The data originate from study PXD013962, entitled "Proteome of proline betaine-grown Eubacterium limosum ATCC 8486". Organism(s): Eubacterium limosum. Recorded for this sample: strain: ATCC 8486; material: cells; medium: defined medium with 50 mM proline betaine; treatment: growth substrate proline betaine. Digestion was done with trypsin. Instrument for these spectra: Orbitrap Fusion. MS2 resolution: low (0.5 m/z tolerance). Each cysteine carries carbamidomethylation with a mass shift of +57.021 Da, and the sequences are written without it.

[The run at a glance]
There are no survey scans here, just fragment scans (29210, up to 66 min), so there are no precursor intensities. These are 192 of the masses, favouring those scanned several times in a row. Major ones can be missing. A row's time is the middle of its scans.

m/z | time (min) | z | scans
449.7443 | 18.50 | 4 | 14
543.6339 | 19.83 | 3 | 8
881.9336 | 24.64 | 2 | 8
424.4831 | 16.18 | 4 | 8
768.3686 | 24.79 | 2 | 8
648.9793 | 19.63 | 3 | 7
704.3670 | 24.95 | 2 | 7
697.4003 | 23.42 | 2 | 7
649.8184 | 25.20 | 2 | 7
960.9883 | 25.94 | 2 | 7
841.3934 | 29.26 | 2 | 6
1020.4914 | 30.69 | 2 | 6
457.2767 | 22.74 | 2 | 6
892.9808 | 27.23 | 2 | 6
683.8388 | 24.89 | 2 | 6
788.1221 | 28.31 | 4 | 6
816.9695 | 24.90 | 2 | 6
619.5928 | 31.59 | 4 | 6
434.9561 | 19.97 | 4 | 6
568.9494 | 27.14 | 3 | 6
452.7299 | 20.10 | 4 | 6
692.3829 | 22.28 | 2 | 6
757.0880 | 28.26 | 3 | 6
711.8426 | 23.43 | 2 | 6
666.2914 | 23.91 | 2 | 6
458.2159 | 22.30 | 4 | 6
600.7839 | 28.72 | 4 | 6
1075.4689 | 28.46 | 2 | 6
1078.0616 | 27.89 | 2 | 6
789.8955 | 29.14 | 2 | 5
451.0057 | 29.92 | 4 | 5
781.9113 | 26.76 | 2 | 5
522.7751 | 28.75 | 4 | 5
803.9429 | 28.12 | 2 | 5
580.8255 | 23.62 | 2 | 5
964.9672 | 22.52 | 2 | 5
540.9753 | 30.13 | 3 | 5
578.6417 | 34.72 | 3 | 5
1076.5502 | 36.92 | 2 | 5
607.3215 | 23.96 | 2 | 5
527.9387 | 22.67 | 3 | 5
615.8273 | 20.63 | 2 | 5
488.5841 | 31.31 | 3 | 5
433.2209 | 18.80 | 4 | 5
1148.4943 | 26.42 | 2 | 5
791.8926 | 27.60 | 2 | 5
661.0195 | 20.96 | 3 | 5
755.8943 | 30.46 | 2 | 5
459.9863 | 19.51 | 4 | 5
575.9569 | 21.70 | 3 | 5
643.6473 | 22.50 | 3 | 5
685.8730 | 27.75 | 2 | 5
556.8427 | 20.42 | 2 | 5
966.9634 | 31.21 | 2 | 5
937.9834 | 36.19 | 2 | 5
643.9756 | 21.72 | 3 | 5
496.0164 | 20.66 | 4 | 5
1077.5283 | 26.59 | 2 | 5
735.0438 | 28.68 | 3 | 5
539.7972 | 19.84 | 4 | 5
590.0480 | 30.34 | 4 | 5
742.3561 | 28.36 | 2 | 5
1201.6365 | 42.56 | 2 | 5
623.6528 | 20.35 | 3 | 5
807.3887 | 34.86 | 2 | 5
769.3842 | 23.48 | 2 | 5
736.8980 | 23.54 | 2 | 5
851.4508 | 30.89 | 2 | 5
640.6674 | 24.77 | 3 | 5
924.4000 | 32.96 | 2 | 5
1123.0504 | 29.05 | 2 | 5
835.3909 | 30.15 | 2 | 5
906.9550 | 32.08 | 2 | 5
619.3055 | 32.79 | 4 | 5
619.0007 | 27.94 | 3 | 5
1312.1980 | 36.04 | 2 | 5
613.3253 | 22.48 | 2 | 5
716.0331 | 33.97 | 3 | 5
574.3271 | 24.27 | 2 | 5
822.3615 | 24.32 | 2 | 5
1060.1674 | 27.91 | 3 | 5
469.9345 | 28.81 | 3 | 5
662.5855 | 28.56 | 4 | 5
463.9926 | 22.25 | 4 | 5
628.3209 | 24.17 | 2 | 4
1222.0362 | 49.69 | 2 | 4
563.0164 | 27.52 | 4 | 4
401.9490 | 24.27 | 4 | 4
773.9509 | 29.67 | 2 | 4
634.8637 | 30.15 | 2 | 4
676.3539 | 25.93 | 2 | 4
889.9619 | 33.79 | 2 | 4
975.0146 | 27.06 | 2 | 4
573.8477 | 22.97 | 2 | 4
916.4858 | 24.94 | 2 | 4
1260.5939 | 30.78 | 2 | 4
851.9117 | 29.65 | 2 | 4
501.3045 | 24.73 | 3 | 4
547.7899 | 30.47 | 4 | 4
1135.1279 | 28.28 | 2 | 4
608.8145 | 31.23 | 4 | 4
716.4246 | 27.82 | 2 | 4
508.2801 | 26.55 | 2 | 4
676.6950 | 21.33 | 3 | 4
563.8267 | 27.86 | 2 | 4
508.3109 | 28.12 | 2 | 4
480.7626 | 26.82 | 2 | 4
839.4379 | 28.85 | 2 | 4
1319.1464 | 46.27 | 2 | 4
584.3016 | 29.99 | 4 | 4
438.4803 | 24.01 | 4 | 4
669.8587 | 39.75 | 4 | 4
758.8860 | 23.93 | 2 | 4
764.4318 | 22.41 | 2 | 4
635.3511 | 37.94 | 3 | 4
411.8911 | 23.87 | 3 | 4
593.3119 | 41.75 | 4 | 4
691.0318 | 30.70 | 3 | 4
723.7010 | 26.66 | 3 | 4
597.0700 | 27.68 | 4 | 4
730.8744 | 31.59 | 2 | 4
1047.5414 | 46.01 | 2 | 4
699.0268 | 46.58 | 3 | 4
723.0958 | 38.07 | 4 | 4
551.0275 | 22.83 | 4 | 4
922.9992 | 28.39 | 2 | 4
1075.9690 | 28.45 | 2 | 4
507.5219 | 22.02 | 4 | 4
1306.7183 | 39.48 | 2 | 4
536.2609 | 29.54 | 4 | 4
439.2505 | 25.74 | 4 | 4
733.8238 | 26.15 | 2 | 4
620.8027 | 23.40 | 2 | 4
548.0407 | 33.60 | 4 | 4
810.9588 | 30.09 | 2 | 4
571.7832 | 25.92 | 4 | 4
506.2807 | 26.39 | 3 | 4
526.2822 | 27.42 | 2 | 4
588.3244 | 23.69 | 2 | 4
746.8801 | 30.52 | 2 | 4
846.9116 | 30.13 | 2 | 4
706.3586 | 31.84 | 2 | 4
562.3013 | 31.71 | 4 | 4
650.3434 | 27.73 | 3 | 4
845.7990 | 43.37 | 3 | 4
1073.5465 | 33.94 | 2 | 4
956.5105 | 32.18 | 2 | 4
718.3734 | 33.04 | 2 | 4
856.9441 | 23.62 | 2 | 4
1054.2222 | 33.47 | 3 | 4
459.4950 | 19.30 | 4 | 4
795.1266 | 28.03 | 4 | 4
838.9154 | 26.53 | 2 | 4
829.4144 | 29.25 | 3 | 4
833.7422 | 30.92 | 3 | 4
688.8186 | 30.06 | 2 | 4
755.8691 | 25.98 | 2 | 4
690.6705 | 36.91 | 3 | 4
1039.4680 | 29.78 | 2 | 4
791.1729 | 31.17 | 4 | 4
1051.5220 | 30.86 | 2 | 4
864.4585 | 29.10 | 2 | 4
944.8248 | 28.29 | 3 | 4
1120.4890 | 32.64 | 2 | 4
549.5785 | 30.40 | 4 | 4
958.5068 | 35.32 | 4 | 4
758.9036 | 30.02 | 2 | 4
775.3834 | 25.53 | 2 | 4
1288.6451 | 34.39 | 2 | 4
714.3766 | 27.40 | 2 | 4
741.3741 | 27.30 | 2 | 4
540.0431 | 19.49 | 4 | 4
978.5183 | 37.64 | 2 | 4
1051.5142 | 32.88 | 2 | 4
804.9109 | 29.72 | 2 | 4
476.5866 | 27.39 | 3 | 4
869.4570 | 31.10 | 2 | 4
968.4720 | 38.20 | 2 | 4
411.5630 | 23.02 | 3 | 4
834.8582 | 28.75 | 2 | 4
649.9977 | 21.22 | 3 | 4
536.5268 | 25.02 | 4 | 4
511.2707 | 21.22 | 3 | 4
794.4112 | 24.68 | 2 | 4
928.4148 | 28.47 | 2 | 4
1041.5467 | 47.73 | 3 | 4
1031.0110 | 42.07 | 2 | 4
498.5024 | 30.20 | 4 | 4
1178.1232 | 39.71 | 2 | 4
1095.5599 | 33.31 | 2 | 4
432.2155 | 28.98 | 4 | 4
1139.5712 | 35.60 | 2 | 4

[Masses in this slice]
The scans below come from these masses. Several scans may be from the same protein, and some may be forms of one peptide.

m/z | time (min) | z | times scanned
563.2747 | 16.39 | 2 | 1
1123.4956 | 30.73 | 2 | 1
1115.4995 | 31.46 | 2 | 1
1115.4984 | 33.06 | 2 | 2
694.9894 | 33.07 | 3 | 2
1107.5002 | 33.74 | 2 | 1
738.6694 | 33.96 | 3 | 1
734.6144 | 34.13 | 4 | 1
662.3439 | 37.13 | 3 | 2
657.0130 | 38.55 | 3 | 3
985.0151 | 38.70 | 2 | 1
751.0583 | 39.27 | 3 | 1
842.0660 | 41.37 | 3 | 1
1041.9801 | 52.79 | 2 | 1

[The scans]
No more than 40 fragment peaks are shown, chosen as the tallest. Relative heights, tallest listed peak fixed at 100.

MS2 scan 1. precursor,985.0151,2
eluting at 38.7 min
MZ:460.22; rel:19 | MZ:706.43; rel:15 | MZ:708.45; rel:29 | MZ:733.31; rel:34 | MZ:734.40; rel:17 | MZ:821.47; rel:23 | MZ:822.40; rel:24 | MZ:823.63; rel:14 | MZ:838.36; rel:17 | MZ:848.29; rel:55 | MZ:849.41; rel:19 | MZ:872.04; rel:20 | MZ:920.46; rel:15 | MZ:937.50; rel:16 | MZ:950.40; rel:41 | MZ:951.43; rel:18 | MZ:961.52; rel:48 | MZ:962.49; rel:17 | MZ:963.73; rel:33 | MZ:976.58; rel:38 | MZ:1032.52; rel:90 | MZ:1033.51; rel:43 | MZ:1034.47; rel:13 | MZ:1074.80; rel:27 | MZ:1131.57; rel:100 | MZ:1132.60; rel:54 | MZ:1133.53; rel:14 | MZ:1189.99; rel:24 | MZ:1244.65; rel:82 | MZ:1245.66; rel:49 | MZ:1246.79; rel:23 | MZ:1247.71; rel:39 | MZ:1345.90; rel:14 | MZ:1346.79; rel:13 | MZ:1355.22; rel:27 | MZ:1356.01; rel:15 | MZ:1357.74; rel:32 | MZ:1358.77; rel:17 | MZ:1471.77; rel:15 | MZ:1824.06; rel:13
Peptide: LNVGDLLIVAIDHSCAMK (prob. 90%)
Ion assignments: 708.45: b7-NH3+, 733.31: y6+, 734.40: y6+ 13C, 821.47: b8-NH3+, 822.40: y15++, 848.29: y7+, 849.41: y7+ 13C, 937.50: b9+, 961.52: y8+, 962.49: y8+ 13C, 1032.52: y9+, 1033.51: y9+ 13C, 1131.57: y10+, 1132.60: y10+ 13C, 1244.65: y11+, 1245.66: y11+ 13C, 1357.74: y12+, 1358.77: y12+ 13C

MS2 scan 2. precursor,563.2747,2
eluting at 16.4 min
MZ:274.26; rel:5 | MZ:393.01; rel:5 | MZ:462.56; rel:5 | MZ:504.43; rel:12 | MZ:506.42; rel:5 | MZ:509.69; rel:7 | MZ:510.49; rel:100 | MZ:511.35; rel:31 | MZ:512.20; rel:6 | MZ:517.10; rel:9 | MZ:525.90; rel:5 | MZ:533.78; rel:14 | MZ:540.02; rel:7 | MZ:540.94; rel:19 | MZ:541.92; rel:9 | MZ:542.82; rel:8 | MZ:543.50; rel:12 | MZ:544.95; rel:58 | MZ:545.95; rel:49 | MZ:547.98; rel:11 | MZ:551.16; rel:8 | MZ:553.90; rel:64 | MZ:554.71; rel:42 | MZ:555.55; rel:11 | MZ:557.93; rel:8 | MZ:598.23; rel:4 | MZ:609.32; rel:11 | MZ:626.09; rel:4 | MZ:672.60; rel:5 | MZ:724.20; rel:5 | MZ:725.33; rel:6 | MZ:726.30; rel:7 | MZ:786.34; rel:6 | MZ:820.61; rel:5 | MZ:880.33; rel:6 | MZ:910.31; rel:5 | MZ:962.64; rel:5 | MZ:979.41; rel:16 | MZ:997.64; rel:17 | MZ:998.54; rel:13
Peptide: KSDADYEAVK (prob. 99%)
Ion assignments: 517.10: b5+, 553.90: precursor-H2O++, 609.32: y5+, 724.20: y6+, 880.33: b8+, 910.31: y8+, 979.41: b9+

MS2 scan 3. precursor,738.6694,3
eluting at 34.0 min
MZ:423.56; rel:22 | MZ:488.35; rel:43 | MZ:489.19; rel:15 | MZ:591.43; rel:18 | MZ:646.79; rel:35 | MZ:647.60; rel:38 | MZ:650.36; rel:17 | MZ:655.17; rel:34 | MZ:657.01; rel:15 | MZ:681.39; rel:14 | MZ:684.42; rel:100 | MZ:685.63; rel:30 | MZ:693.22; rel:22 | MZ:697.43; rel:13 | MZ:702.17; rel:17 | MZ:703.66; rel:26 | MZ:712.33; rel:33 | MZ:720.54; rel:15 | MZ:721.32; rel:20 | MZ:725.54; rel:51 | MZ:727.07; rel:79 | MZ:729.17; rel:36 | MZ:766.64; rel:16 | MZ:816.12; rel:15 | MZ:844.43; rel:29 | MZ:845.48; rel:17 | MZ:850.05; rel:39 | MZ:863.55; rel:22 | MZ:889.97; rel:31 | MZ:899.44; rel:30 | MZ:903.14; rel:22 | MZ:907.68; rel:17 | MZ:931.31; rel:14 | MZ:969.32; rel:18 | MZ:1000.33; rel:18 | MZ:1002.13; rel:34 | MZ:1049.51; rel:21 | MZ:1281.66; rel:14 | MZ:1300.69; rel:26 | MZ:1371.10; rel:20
Peptide: MSEYTLDCLGEACPVPLMK (prob. 90%)
Ion assignments: 488.35: y4+, 489.19: y4+ 13C, 650.36: b11++, 684.42: y6+, 697.43: a6+, 725.54: b6+, 844.43: y7+, 845.48: y7+ 13C, 969.32: b17++, 1000.33: b8+

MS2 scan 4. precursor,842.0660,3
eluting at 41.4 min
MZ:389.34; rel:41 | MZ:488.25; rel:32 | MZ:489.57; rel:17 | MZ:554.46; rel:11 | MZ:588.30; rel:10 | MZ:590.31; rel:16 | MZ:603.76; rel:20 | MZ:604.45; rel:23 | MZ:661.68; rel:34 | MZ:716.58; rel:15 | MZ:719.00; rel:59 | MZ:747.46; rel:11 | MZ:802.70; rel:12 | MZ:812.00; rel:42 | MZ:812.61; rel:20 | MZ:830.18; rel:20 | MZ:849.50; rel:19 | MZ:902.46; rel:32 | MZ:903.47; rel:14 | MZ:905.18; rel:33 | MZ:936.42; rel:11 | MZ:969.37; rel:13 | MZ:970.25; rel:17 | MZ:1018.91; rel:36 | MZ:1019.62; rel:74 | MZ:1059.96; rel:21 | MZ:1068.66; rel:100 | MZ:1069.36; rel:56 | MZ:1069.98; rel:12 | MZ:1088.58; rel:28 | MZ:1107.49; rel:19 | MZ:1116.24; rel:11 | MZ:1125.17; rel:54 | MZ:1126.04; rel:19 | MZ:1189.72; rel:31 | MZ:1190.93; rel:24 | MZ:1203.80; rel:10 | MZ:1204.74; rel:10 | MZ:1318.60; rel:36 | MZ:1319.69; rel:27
Peptide: AQGHNVEIEEVDDGEWEVVIEK (prob. 99%)
Ion assignments: 389.34: y3+, 488.25: y4+, 489.57: b9++, 554.46: b10++, 590.31: b6-NH3+, 603.76: b11++, 661.68: b12++, 719.00: b13++, 747.46: b14++, 812.00: b15++, 849.50: b8+, 902.46: y7+, 903.47: y7+ 13C, 905.18: b16++, 969.37: b17++, 1018.91: b18++, 1059.96: b19-NH3++ or b19-H2O++, 1068.66: b19++, 1088.58: y9+, 1107.49: b10+, 1116.24: b20-H2O++, 1125.17: b20++, 1189.72: b21++, 1318.60: y11+, 1319.69: y11+ 13C

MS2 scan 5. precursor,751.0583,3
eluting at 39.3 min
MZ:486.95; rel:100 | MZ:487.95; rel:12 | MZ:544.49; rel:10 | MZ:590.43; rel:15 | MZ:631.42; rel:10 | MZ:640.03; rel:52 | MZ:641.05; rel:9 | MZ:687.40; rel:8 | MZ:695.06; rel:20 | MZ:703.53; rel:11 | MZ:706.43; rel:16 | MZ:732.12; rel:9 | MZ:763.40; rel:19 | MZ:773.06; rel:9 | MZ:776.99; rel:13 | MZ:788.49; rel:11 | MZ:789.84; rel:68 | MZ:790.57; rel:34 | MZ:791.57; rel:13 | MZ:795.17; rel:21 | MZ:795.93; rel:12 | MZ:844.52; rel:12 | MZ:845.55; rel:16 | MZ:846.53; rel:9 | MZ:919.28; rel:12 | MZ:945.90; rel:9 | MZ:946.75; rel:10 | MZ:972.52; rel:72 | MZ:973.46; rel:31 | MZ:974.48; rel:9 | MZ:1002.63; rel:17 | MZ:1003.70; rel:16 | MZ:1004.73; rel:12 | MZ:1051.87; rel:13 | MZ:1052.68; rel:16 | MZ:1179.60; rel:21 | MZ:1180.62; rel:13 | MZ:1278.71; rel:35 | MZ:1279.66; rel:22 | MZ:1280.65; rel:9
Peptide: FVVGASAGVDPSIMGVGPIFSSR at M+1 (prob. 85%)
Ion assignments: 544.49: b12++, 695.06: b15++, 706.43: y6+, 732.12: y14++, 763.40: y7+, 788.49: b9+, 844.52: y8-H2O+, 845.55: y17++ or y8-NH3+, 919.28: y9+, 1002.63: y21++

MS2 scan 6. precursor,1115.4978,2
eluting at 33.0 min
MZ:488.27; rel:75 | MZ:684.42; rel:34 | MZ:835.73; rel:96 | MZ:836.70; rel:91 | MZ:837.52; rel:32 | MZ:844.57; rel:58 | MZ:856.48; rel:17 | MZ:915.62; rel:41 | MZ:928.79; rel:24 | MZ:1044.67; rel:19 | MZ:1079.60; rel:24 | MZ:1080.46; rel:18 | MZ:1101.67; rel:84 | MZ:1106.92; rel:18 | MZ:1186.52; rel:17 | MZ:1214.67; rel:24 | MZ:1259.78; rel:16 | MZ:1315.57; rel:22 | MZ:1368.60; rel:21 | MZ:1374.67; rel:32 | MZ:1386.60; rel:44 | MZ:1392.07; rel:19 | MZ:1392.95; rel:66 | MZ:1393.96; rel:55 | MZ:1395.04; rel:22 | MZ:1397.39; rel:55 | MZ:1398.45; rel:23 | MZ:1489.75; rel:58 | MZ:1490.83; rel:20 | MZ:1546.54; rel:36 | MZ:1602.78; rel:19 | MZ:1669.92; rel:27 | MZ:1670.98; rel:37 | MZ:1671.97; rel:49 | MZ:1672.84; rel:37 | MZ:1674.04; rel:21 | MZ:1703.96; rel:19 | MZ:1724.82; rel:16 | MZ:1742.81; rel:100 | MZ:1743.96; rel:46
Against scan 3, the neutral mass is about 15.99 Da heavier. Shared peaks include scan 3's y4+, y6+ and y7+.
Peptide: M(+15.99)SEYTLDCLGEACPVPLMK (prob. 99%)
Ion assignments: 488.27: y4+, 684.42: y6+, 844.57: y7+, 856.48: b7+, 915.62: y8+, 1044.67: y9+, 1101.67: y10+, 1186.52: b10+, 1214.67: y11+, 1315.57: b11+, 1368.60: b12-H2O+, 1374.67: y12+, 1386.60: b12+, 1489.75: y13+, 1490.83: y13+ 13C, 1546.54: b13+, 1602.78: y14+, 1703.96: y15+, 1724.82: b15-H2O+, 1742.81: b15+, 1743.96: b15+ 13C

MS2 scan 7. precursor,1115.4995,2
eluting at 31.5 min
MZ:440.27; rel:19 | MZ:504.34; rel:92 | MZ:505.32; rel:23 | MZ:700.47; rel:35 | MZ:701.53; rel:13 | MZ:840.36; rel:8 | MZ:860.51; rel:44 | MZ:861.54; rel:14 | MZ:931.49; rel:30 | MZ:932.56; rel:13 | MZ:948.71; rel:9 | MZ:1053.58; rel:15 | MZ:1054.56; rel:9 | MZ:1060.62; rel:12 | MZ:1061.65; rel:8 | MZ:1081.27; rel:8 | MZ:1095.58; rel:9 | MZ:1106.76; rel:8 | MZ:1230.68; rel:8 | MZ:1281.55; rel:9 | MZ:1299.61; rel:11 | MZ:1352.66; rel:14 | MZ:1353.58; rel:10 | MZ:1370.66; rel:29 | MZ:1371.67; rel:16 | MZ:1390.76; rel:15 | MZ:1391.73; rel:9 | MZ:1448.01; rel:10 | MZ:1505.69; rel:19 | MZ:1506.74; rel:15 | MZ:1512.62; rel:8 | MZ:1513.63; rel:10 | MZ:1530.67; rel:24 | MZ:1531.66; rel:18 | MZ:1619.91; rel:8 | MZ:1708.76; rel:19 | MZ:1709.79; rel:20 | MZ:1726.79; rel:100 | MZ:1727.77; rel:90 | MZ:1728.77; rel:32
Relative to scan 3, this peptide measures about 16.00 Da heavier. Moved by the same mass: scan 3's y4+ to 504.34, y6+ to 700.47, y7+ to 860.51.
Peptide: MSEYTLDCLGEACPVPLM(+15.99)K (prob. 90%)
Ion assignments: 504.34: y4+, 505.32: y4+ 13C, 700.47: y6+, 701.53: y6+ 13C, 840.36: b7+, 860.51: y7+, 861.54: y7+ 13C, 931.49: y8+, 932.56: y8+ 13C, 1060.62: y9+, 1061.65: y9+ 13C, 1095.58: b9-H2O+, 1106.76: precursor-H2O++, 1230.68: y11+, 1281.55: b11-H2O+, 1299.61: b11+, 1352.66: b12-H2O+, 1353.58: b12-H2O+ 13C, 1370.66: b12+, 1371.67: b12+ 13C, 1390.76: y12+, 1391.73: y12+ 13C, 1505.69: y13+, 1506.74: y13+ 13C, 1512.62: b13-H2O+, 1530.67: b13+, 1531.66: b13+ 13C, 1708.76: b15-H2O+, 1709.79: b15-H2O+ 13C, 1726.79: b15+, 1727.77: b15+ 13C

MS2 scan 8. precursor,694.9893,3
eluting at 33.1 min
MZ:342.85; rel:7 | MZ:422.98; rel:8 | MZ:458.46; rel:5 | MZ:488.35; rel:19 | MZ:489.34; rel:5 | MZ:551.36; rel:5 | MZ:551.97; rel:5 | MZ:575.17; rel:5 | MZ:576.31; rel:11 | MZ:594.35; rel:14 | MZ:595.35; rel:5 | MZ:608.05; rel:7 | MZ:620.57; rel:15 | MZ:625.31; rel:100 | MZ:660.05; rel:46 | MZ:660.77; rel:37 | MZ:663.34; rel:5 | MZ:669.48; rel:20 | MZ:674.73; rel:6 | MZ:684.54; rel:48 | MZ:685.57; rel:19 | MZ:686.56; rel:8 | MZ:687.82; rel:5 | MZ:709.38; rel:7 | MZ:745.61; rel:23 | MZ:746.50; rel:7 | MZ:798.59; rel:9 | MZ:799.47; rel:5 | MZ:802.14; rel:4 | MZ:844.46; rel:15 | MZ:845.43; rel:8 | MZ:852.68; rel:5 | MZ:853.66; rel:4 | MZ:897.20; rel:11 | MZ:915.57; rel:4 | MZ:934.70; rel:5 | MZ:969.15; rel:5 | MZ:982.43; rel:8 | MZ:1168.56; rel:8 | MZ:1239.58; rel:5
Relative to scan 3, this peptide measures about 131.04 Da lighter. The peaks in common include scan 3's y4+, y6+ and y7+. Shifted by that mass: that scan's b6+ to 594.35 (b5+ here).
Peptide: SEYTLDCLGEACPVPLMK (prob. 99%)
Ion assignments: 342.85: y6++, 422.98: y7++, 458.46: y8++, 488.35: y4+, 489.34: y4+ 13C, 551.36: y10++, 594.35: b5+, 595.35: b5+ 13C, 608.05: y11++, 620.57: b11++, 684.54: y6+, 685.57: y6+ 13C, 687.82: y12++, 709.38: b6+, 745.61: y13++, 798.59: b14++, 802.14: y14++, 844.46: y7+, 845.43: y7+ 13C, 852.68: y15++, 915.57: y8+, 969.15: b17++, 982.43: b8+, 1168.56: b10+, 1239.58: b11+

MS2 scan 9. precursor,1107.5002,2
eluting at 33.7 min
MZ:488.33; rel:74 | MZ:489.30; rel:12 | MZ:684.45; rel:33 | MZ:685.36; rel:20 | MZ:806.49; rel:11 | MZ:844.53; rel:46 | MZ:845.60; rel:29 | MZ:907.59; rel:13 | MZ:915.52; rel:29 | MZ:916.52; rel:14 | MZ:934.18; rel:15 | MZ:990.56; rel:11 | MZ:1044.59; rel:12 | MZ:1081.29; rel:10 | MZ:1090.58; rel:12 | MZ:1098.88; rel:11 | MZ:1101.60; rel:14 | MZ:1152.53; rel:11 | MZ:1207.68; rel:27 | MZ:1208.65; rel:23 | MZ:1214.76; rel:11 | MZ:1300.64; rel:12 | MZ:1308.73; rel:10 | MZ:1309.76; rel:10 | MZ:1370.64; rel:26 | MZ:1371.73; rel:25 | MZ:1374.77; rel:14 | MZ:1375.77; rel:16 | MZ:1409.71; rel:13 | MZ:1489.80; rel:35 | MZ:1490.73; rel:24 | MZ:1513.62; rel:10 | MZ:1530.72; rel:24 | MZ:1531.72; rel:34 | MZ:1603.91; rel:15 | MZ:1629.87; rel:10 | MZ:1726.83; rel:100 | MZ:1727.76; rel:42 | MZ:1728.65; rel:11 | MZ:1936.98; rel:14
Same neutral mass as scan 3, at another charge and at about the same time. Recurring here: that scan's y4+, y6+ and y7+.
Peptide: MSEYTLDCLGEACPVPLMK (prob. 99%)
Ion assignments: 488.33: y4+, 489.30: y4+ 13C, 684.45: y6+, 685.36: y6+ 13C, 844.53: y7+, 845.60: y7+ 13C, 915.52: y8+, 916.52: y8+ 13C, 934.18: y16++, 1044.59: y9+, 1098.88: precursor-H2O++, 1101.60: y10+, 1152.53: b10-H2O+, 1214.76: y11+, 1370.64: b12+, 1371.73: b12+ 13C, 1374.77: y12+, 1489.80: y13+, 1490.73: y13+ 13C, 1530.72: b13+, 1726.83: b15+, 1727.76: b15+ 13C, 1936.98: b17+

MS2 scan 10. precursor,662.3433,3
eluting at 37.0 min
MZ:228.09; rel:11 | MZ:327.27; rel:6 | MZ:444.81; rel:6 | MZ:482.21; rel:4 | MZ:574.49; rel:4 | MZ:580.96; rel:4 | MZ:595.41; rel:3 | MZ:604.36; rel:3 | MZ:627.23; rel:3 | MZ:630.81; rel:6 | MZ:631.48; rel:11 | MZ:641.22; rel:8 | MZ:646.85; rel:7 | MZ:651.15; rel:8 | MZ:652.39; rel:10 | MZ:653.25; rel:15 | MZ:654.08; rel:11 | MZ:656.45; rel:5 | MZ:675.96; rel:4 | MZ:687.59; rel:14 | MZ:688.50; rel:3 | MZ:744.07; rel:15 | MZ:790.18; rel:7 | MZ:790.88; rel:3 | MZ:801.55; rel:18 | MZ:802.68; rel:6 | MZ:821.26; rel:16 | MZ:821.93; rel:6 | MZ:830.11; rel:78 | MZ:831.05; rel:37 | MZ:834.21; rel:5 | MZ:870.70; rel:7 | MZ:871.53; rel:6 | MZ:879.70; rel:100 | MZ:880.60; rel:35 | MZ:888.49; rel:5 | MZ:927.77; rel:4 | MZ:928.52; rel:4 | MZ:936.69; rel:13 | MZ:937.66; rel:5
Peptide: LNVGDLLIVSIDHSCAMK (prob. 80%) or LNVGDLLIVAIDHSCAM(+15.99)K (prob. 10%)
Ion assignments under the best match: 228.09: b2+, 327.27: b3+, 482.21: b5-NH3+, 574.49: y10++, 595.41: b6-NH3+, 630.81: y11++, 656.45: precursor-H2O+++, 687.59: y12++, 744.07: y13++, 801.55: y14++, 830.11: y15++, 879.70: y16++, 936.69: y17++

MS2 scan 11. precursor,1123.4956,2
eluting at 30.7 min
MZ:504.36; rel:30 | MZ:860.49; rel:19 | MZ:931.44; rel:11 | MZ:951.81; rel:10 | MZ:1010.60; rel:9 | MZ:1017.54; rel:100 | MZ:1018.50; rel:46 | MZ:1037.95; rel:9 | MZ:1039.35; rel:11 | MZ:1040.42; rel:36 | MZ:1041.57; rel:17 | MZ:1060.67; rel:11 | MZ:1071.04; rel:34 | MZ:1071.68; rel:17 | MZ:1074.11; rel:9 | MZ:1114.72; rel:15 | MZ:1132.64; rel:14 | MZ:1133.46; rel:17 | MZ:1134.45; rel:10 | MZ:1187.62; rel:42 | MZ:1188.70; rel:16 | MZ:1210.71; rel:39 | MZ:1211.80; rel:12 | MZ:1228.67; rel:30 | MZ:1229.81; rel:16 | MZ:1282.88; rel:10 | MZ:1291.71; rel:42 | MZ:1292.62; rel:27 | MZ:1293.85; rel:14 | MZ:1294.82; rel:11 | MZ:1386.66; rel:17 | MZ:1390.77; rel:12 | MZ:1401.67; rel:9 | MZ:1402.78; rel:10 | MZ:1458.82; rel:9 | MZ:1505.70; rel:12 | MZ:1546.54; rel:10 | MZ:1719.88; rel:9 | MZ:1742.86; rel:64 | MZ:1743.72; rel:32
Against scan 7, the neutral mass is about 15.99 Da heavier. Shared peaks include that scan's y4+, y7+, y8+, y9+, y12+ and y13+. Shifted by that mass: scan 7's b12+ to 1386.66, b13+ to 1546.54, b15+ to 1742.86.
Peptide: M(+15.99)SEYTLDCLGEACPVPLM(+15.99)K (prob. 90%)
Ion assignments: 504.36: y4+, 860.49: y7+, 931.44: y8+, 1060.67: y9+, 1114.72: precursor-H2O++, 1386.66: b12+, 1390.77: y12+, 1505.70: y13+, 1546.54: b13+, 1719.88: y15+, 1742.86: b15+, 1743.72: b15+ 13C

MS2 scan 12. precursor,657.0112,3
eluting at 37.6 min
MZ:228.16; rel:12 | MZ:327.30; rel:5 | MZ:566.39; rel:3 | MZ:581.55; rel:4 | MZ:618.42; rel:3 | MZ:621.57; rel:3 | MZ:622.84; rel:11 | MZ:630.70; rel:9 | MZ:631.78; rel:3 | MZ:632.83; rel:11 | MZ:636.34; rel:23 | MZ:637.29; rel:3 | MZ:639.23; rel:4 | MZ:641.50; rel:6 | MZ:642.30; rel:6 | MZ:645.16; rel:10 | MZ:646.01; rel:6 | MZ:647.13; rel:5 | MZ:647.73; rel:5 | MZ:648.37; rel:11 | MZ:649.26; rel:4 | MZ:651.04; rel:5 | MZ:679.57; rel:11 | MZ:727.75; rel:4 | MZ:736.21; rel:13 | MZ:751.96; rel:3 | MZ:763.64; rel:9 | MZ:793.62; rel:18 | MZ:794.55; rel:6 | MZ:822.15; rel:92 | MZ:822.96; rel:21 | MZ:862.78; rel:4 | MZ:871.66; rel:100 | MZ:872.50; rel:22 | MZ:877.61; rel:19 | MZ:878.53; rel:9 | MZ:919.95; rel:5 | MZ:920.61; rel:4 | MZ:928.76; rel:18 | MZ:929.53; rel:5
Peptide: LNVGDLLIVAIDHSCAMK (prob. 90%)
Ion assignments: 228.16: b2+, 327.30: b3+, 566.39: y10++, 622.84: y11++, 679.57: y12++, 736.21: y13++, 793.62: y14++, 822.15: y15++, 871.66: y16++, 928.76: y17++

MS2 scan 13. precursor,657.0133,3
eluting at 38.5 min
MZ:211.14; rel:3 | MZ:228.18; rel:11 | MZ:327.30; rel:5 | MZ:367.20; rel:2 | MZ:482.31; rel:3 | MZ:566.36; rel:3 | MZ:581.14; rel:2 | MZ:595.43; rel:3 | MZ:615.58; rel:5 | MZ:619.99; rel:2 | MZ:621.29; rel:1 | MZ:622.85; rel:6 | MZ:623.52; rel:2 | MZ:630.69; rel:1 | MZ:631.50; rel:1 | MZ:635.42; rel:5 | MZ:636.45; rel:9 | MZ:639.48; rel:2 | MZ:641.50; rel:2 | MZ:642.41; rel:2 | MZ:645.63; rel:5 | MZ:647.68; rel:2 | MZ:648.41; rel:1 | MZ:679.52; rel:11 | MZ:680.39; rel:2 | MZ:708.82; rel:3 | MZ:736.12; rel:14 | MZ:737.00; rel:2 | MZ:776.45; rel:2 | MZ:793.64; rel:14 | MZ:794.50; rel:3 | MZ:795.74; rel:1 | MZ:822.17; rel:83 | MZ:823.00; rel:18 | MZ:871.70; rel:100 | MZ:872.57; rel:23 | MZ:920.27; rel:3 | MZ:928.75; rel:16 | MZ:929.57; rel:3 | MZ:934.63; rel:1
Same precursor as scan 12. The peaks in common include that scan's y10++, y11++, y12++, y13++, y14++, y15++, y16++ and y17++.
Peptide: LNVGDLLIVAIDHSCAMK (prob. 99%)
Ion assignments: 211.14: b2-NH3+, 228.18: b2+, 327.30: b3+, 482.31: b5-NH3+, 566.36: y10++, 595.43: b6-NH3+, 622.85: y11++, 679.52: y12++, 736.12: y13++, 793.64: y14++, 822.17: y15++, 871.70: y16++, 928.75: y17++

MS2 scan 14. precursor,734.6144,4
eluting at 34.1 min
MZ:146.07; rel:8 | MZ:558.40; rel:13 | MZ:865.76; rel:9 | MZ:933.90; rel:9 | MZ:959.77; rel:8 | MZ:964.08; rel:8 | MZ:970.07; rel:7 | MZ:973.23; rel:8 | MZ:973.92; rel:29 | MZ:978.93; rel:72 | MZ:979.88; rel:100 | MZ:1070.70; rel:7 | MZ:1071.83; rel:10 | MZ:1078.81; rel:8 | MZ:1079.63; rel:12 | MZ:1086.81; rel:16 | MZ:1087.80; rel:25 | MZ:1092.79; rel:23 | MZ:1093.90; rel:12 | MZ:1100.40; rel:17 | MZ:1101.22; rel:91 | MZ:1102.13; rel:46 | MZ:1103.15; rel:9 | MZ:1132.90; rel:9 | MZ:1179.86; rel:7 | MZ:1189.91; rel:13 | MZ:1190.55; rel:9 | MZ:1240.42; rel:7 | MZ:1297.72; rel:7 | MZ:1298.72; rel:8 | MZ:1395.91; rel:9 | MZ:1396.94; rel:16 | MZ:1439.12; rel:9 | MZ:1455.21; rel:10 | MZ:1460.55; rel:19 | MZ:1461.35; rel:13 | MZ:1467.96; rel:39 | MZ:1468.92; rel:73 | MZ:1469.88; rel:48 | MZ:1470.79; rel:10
Peptide: no confident match

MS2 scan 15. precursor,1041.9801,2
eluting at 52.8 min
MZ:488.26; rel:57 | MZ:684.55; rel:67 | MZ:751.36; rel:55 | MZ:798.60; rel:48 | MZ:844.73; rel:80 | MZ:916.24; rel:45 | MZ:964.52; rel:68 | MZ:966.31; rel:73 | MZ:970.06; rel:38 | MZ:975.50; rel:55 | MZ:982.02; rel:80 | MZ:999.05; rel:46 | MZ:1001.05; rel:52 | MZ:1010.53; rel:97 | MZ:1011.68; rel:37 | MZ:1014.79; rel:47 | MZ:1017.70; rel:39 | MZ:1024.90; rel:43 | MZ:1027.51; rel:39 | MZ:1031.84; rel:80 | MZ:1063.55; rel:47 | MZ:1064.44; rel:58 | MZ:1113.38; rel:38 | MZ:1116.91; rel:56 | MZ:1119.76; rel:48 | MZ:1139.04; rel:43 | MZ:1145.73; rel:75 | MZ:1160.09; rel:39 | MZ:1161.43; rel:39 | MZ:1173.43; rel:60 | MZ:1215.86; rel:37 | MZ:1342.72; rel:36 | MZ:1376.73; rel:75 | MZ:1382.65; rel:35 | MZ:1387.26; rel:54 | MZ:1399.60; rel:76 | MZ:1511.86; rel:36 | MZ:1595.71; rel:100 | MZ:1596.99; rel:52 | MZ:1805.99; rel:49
The same neutral mass as scan 8, in a different charge state, but 20 min later. The peaks in common include that scan's y4+, y6+ and y7+.
Peptide: SEYTLDCLGEACPVPLMK (prob. 90%)
Ion assignments: 488.26: y4+, 684.55: y6+, 844.73: y7+, 964.52: b8-H2O+, 1399.60: b12+, 1595.71: b14+, 1805.99: b16+

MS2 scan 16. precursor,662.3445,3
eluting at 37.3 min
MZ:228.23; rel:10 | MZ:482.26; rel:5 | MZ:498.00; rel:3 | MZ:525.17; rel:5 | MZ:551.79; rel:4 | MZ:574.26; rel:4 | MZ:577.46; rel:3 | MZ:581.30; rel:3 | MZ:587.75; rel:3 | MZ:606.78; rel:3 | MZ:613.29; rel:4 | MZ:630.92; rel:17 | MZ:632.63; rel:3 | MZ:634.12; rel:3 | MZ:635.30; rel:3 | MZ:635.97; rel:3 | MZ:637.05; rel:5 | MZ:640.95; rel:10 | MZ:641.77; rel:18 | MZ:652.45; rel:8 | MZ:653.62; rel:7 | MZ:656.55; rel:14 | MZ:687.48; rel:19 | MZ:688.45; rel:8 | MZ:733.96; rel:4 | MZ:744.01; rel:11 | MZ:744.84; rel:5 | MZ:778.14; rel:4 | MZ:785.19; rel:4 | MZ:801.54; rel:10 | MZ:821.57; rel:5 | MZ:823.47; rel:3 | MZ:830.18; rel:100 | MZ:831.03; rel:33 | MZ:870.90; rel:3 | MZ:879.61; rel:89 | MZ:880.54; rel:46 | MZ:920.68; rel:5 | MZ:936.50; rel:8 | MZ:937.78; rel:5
Peptide: LNVGDLLIVSIDHSCAMK (prob. 60%) or LNVGDLLIVAIDHSCAM(+15.99)K (prob. 30%)
Ion assignments under the best match: 228.23: b2+, 482.26: b5-NH3+, 574.26: y10++, 630.92: y11++, 656.55: precursor-H2O+++, 687.48: y12++, 744.01: y13++, 801.54: y14++, 830.18: y15++, 879.61: y16++, 936.50: y17++

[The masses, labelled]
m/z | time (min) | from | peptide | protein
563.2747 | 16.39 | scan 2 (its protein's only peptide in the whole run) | KSDADYEAVK | Dna2/Cas4 domain-containing protein (A0AAC9W248) (rests on one peptide)
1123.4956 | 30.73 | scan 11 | M(+15.99)SEYTLDCLGEACPVPLM(+15.99)K | Response regulator SirA (A0AAC9QRZ5)
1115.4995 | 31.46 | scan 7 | MSEYTLDCLGEACPVPLM(+15.99)K | Response regulator SirA (A0AAC9QRZ5)
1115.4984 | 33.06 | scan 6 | M(+15.99)SEYTLDCLGEACPVPLMK | Response regulator SirA (A0AAC9QRZ5)
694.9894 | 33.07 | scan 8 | SEYTLDCLGEACPVPLMK | Response regulator SirA (A0AAC9QRZ5)
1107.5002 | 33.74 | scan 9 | MSEYTLDCLGEACPVPLMK | Response regulator SirA (A0AAC9QRZ5)
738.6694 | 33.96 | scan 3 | MSEYTLDCLGEACPVPLMK | Response regulator SirA (A0AAC9QRZ5)
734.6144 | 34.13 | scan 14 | unlabelled | -
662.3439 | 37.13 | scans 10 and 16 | LNVGDLLIVSIDHSCAMK (uncertain) | -
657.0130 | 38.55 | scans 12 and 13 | LNVGDLLIVAIDHSCAMK | Response regulator SirA (A0AAC9QRZ5)
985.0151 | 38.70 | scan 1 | LNVGDLLIVAIDHSCAMK | Response regulator SirA (A0AAC9QRZ5)
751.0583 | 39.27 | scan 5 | FVVGASAGVDPSIMGVGPIFSSR at M+1 | Acetyl-CoA acetyltransferase (A0AAC9QRC8)
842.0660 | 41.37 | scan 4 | AQGHNVEIEEVDDGEWEVVIEK | Response regulator SirA (A0AAC9QRZ5)
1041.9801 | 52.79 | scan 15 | SEYTLDCLGEACPVPLMK | Response regulator SirA (A0AAC9QRZ5)

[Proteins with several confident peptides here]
- Scans 1, 3, 4, 6, 7, 8, 9, 11, 12, 13 and 15: 4 peptides of Response regulator SirA (B2M23_03320, A0AAC9QRZ5). These scans cover residues 1-19, 27-44 and 52-73 of its 75 residues.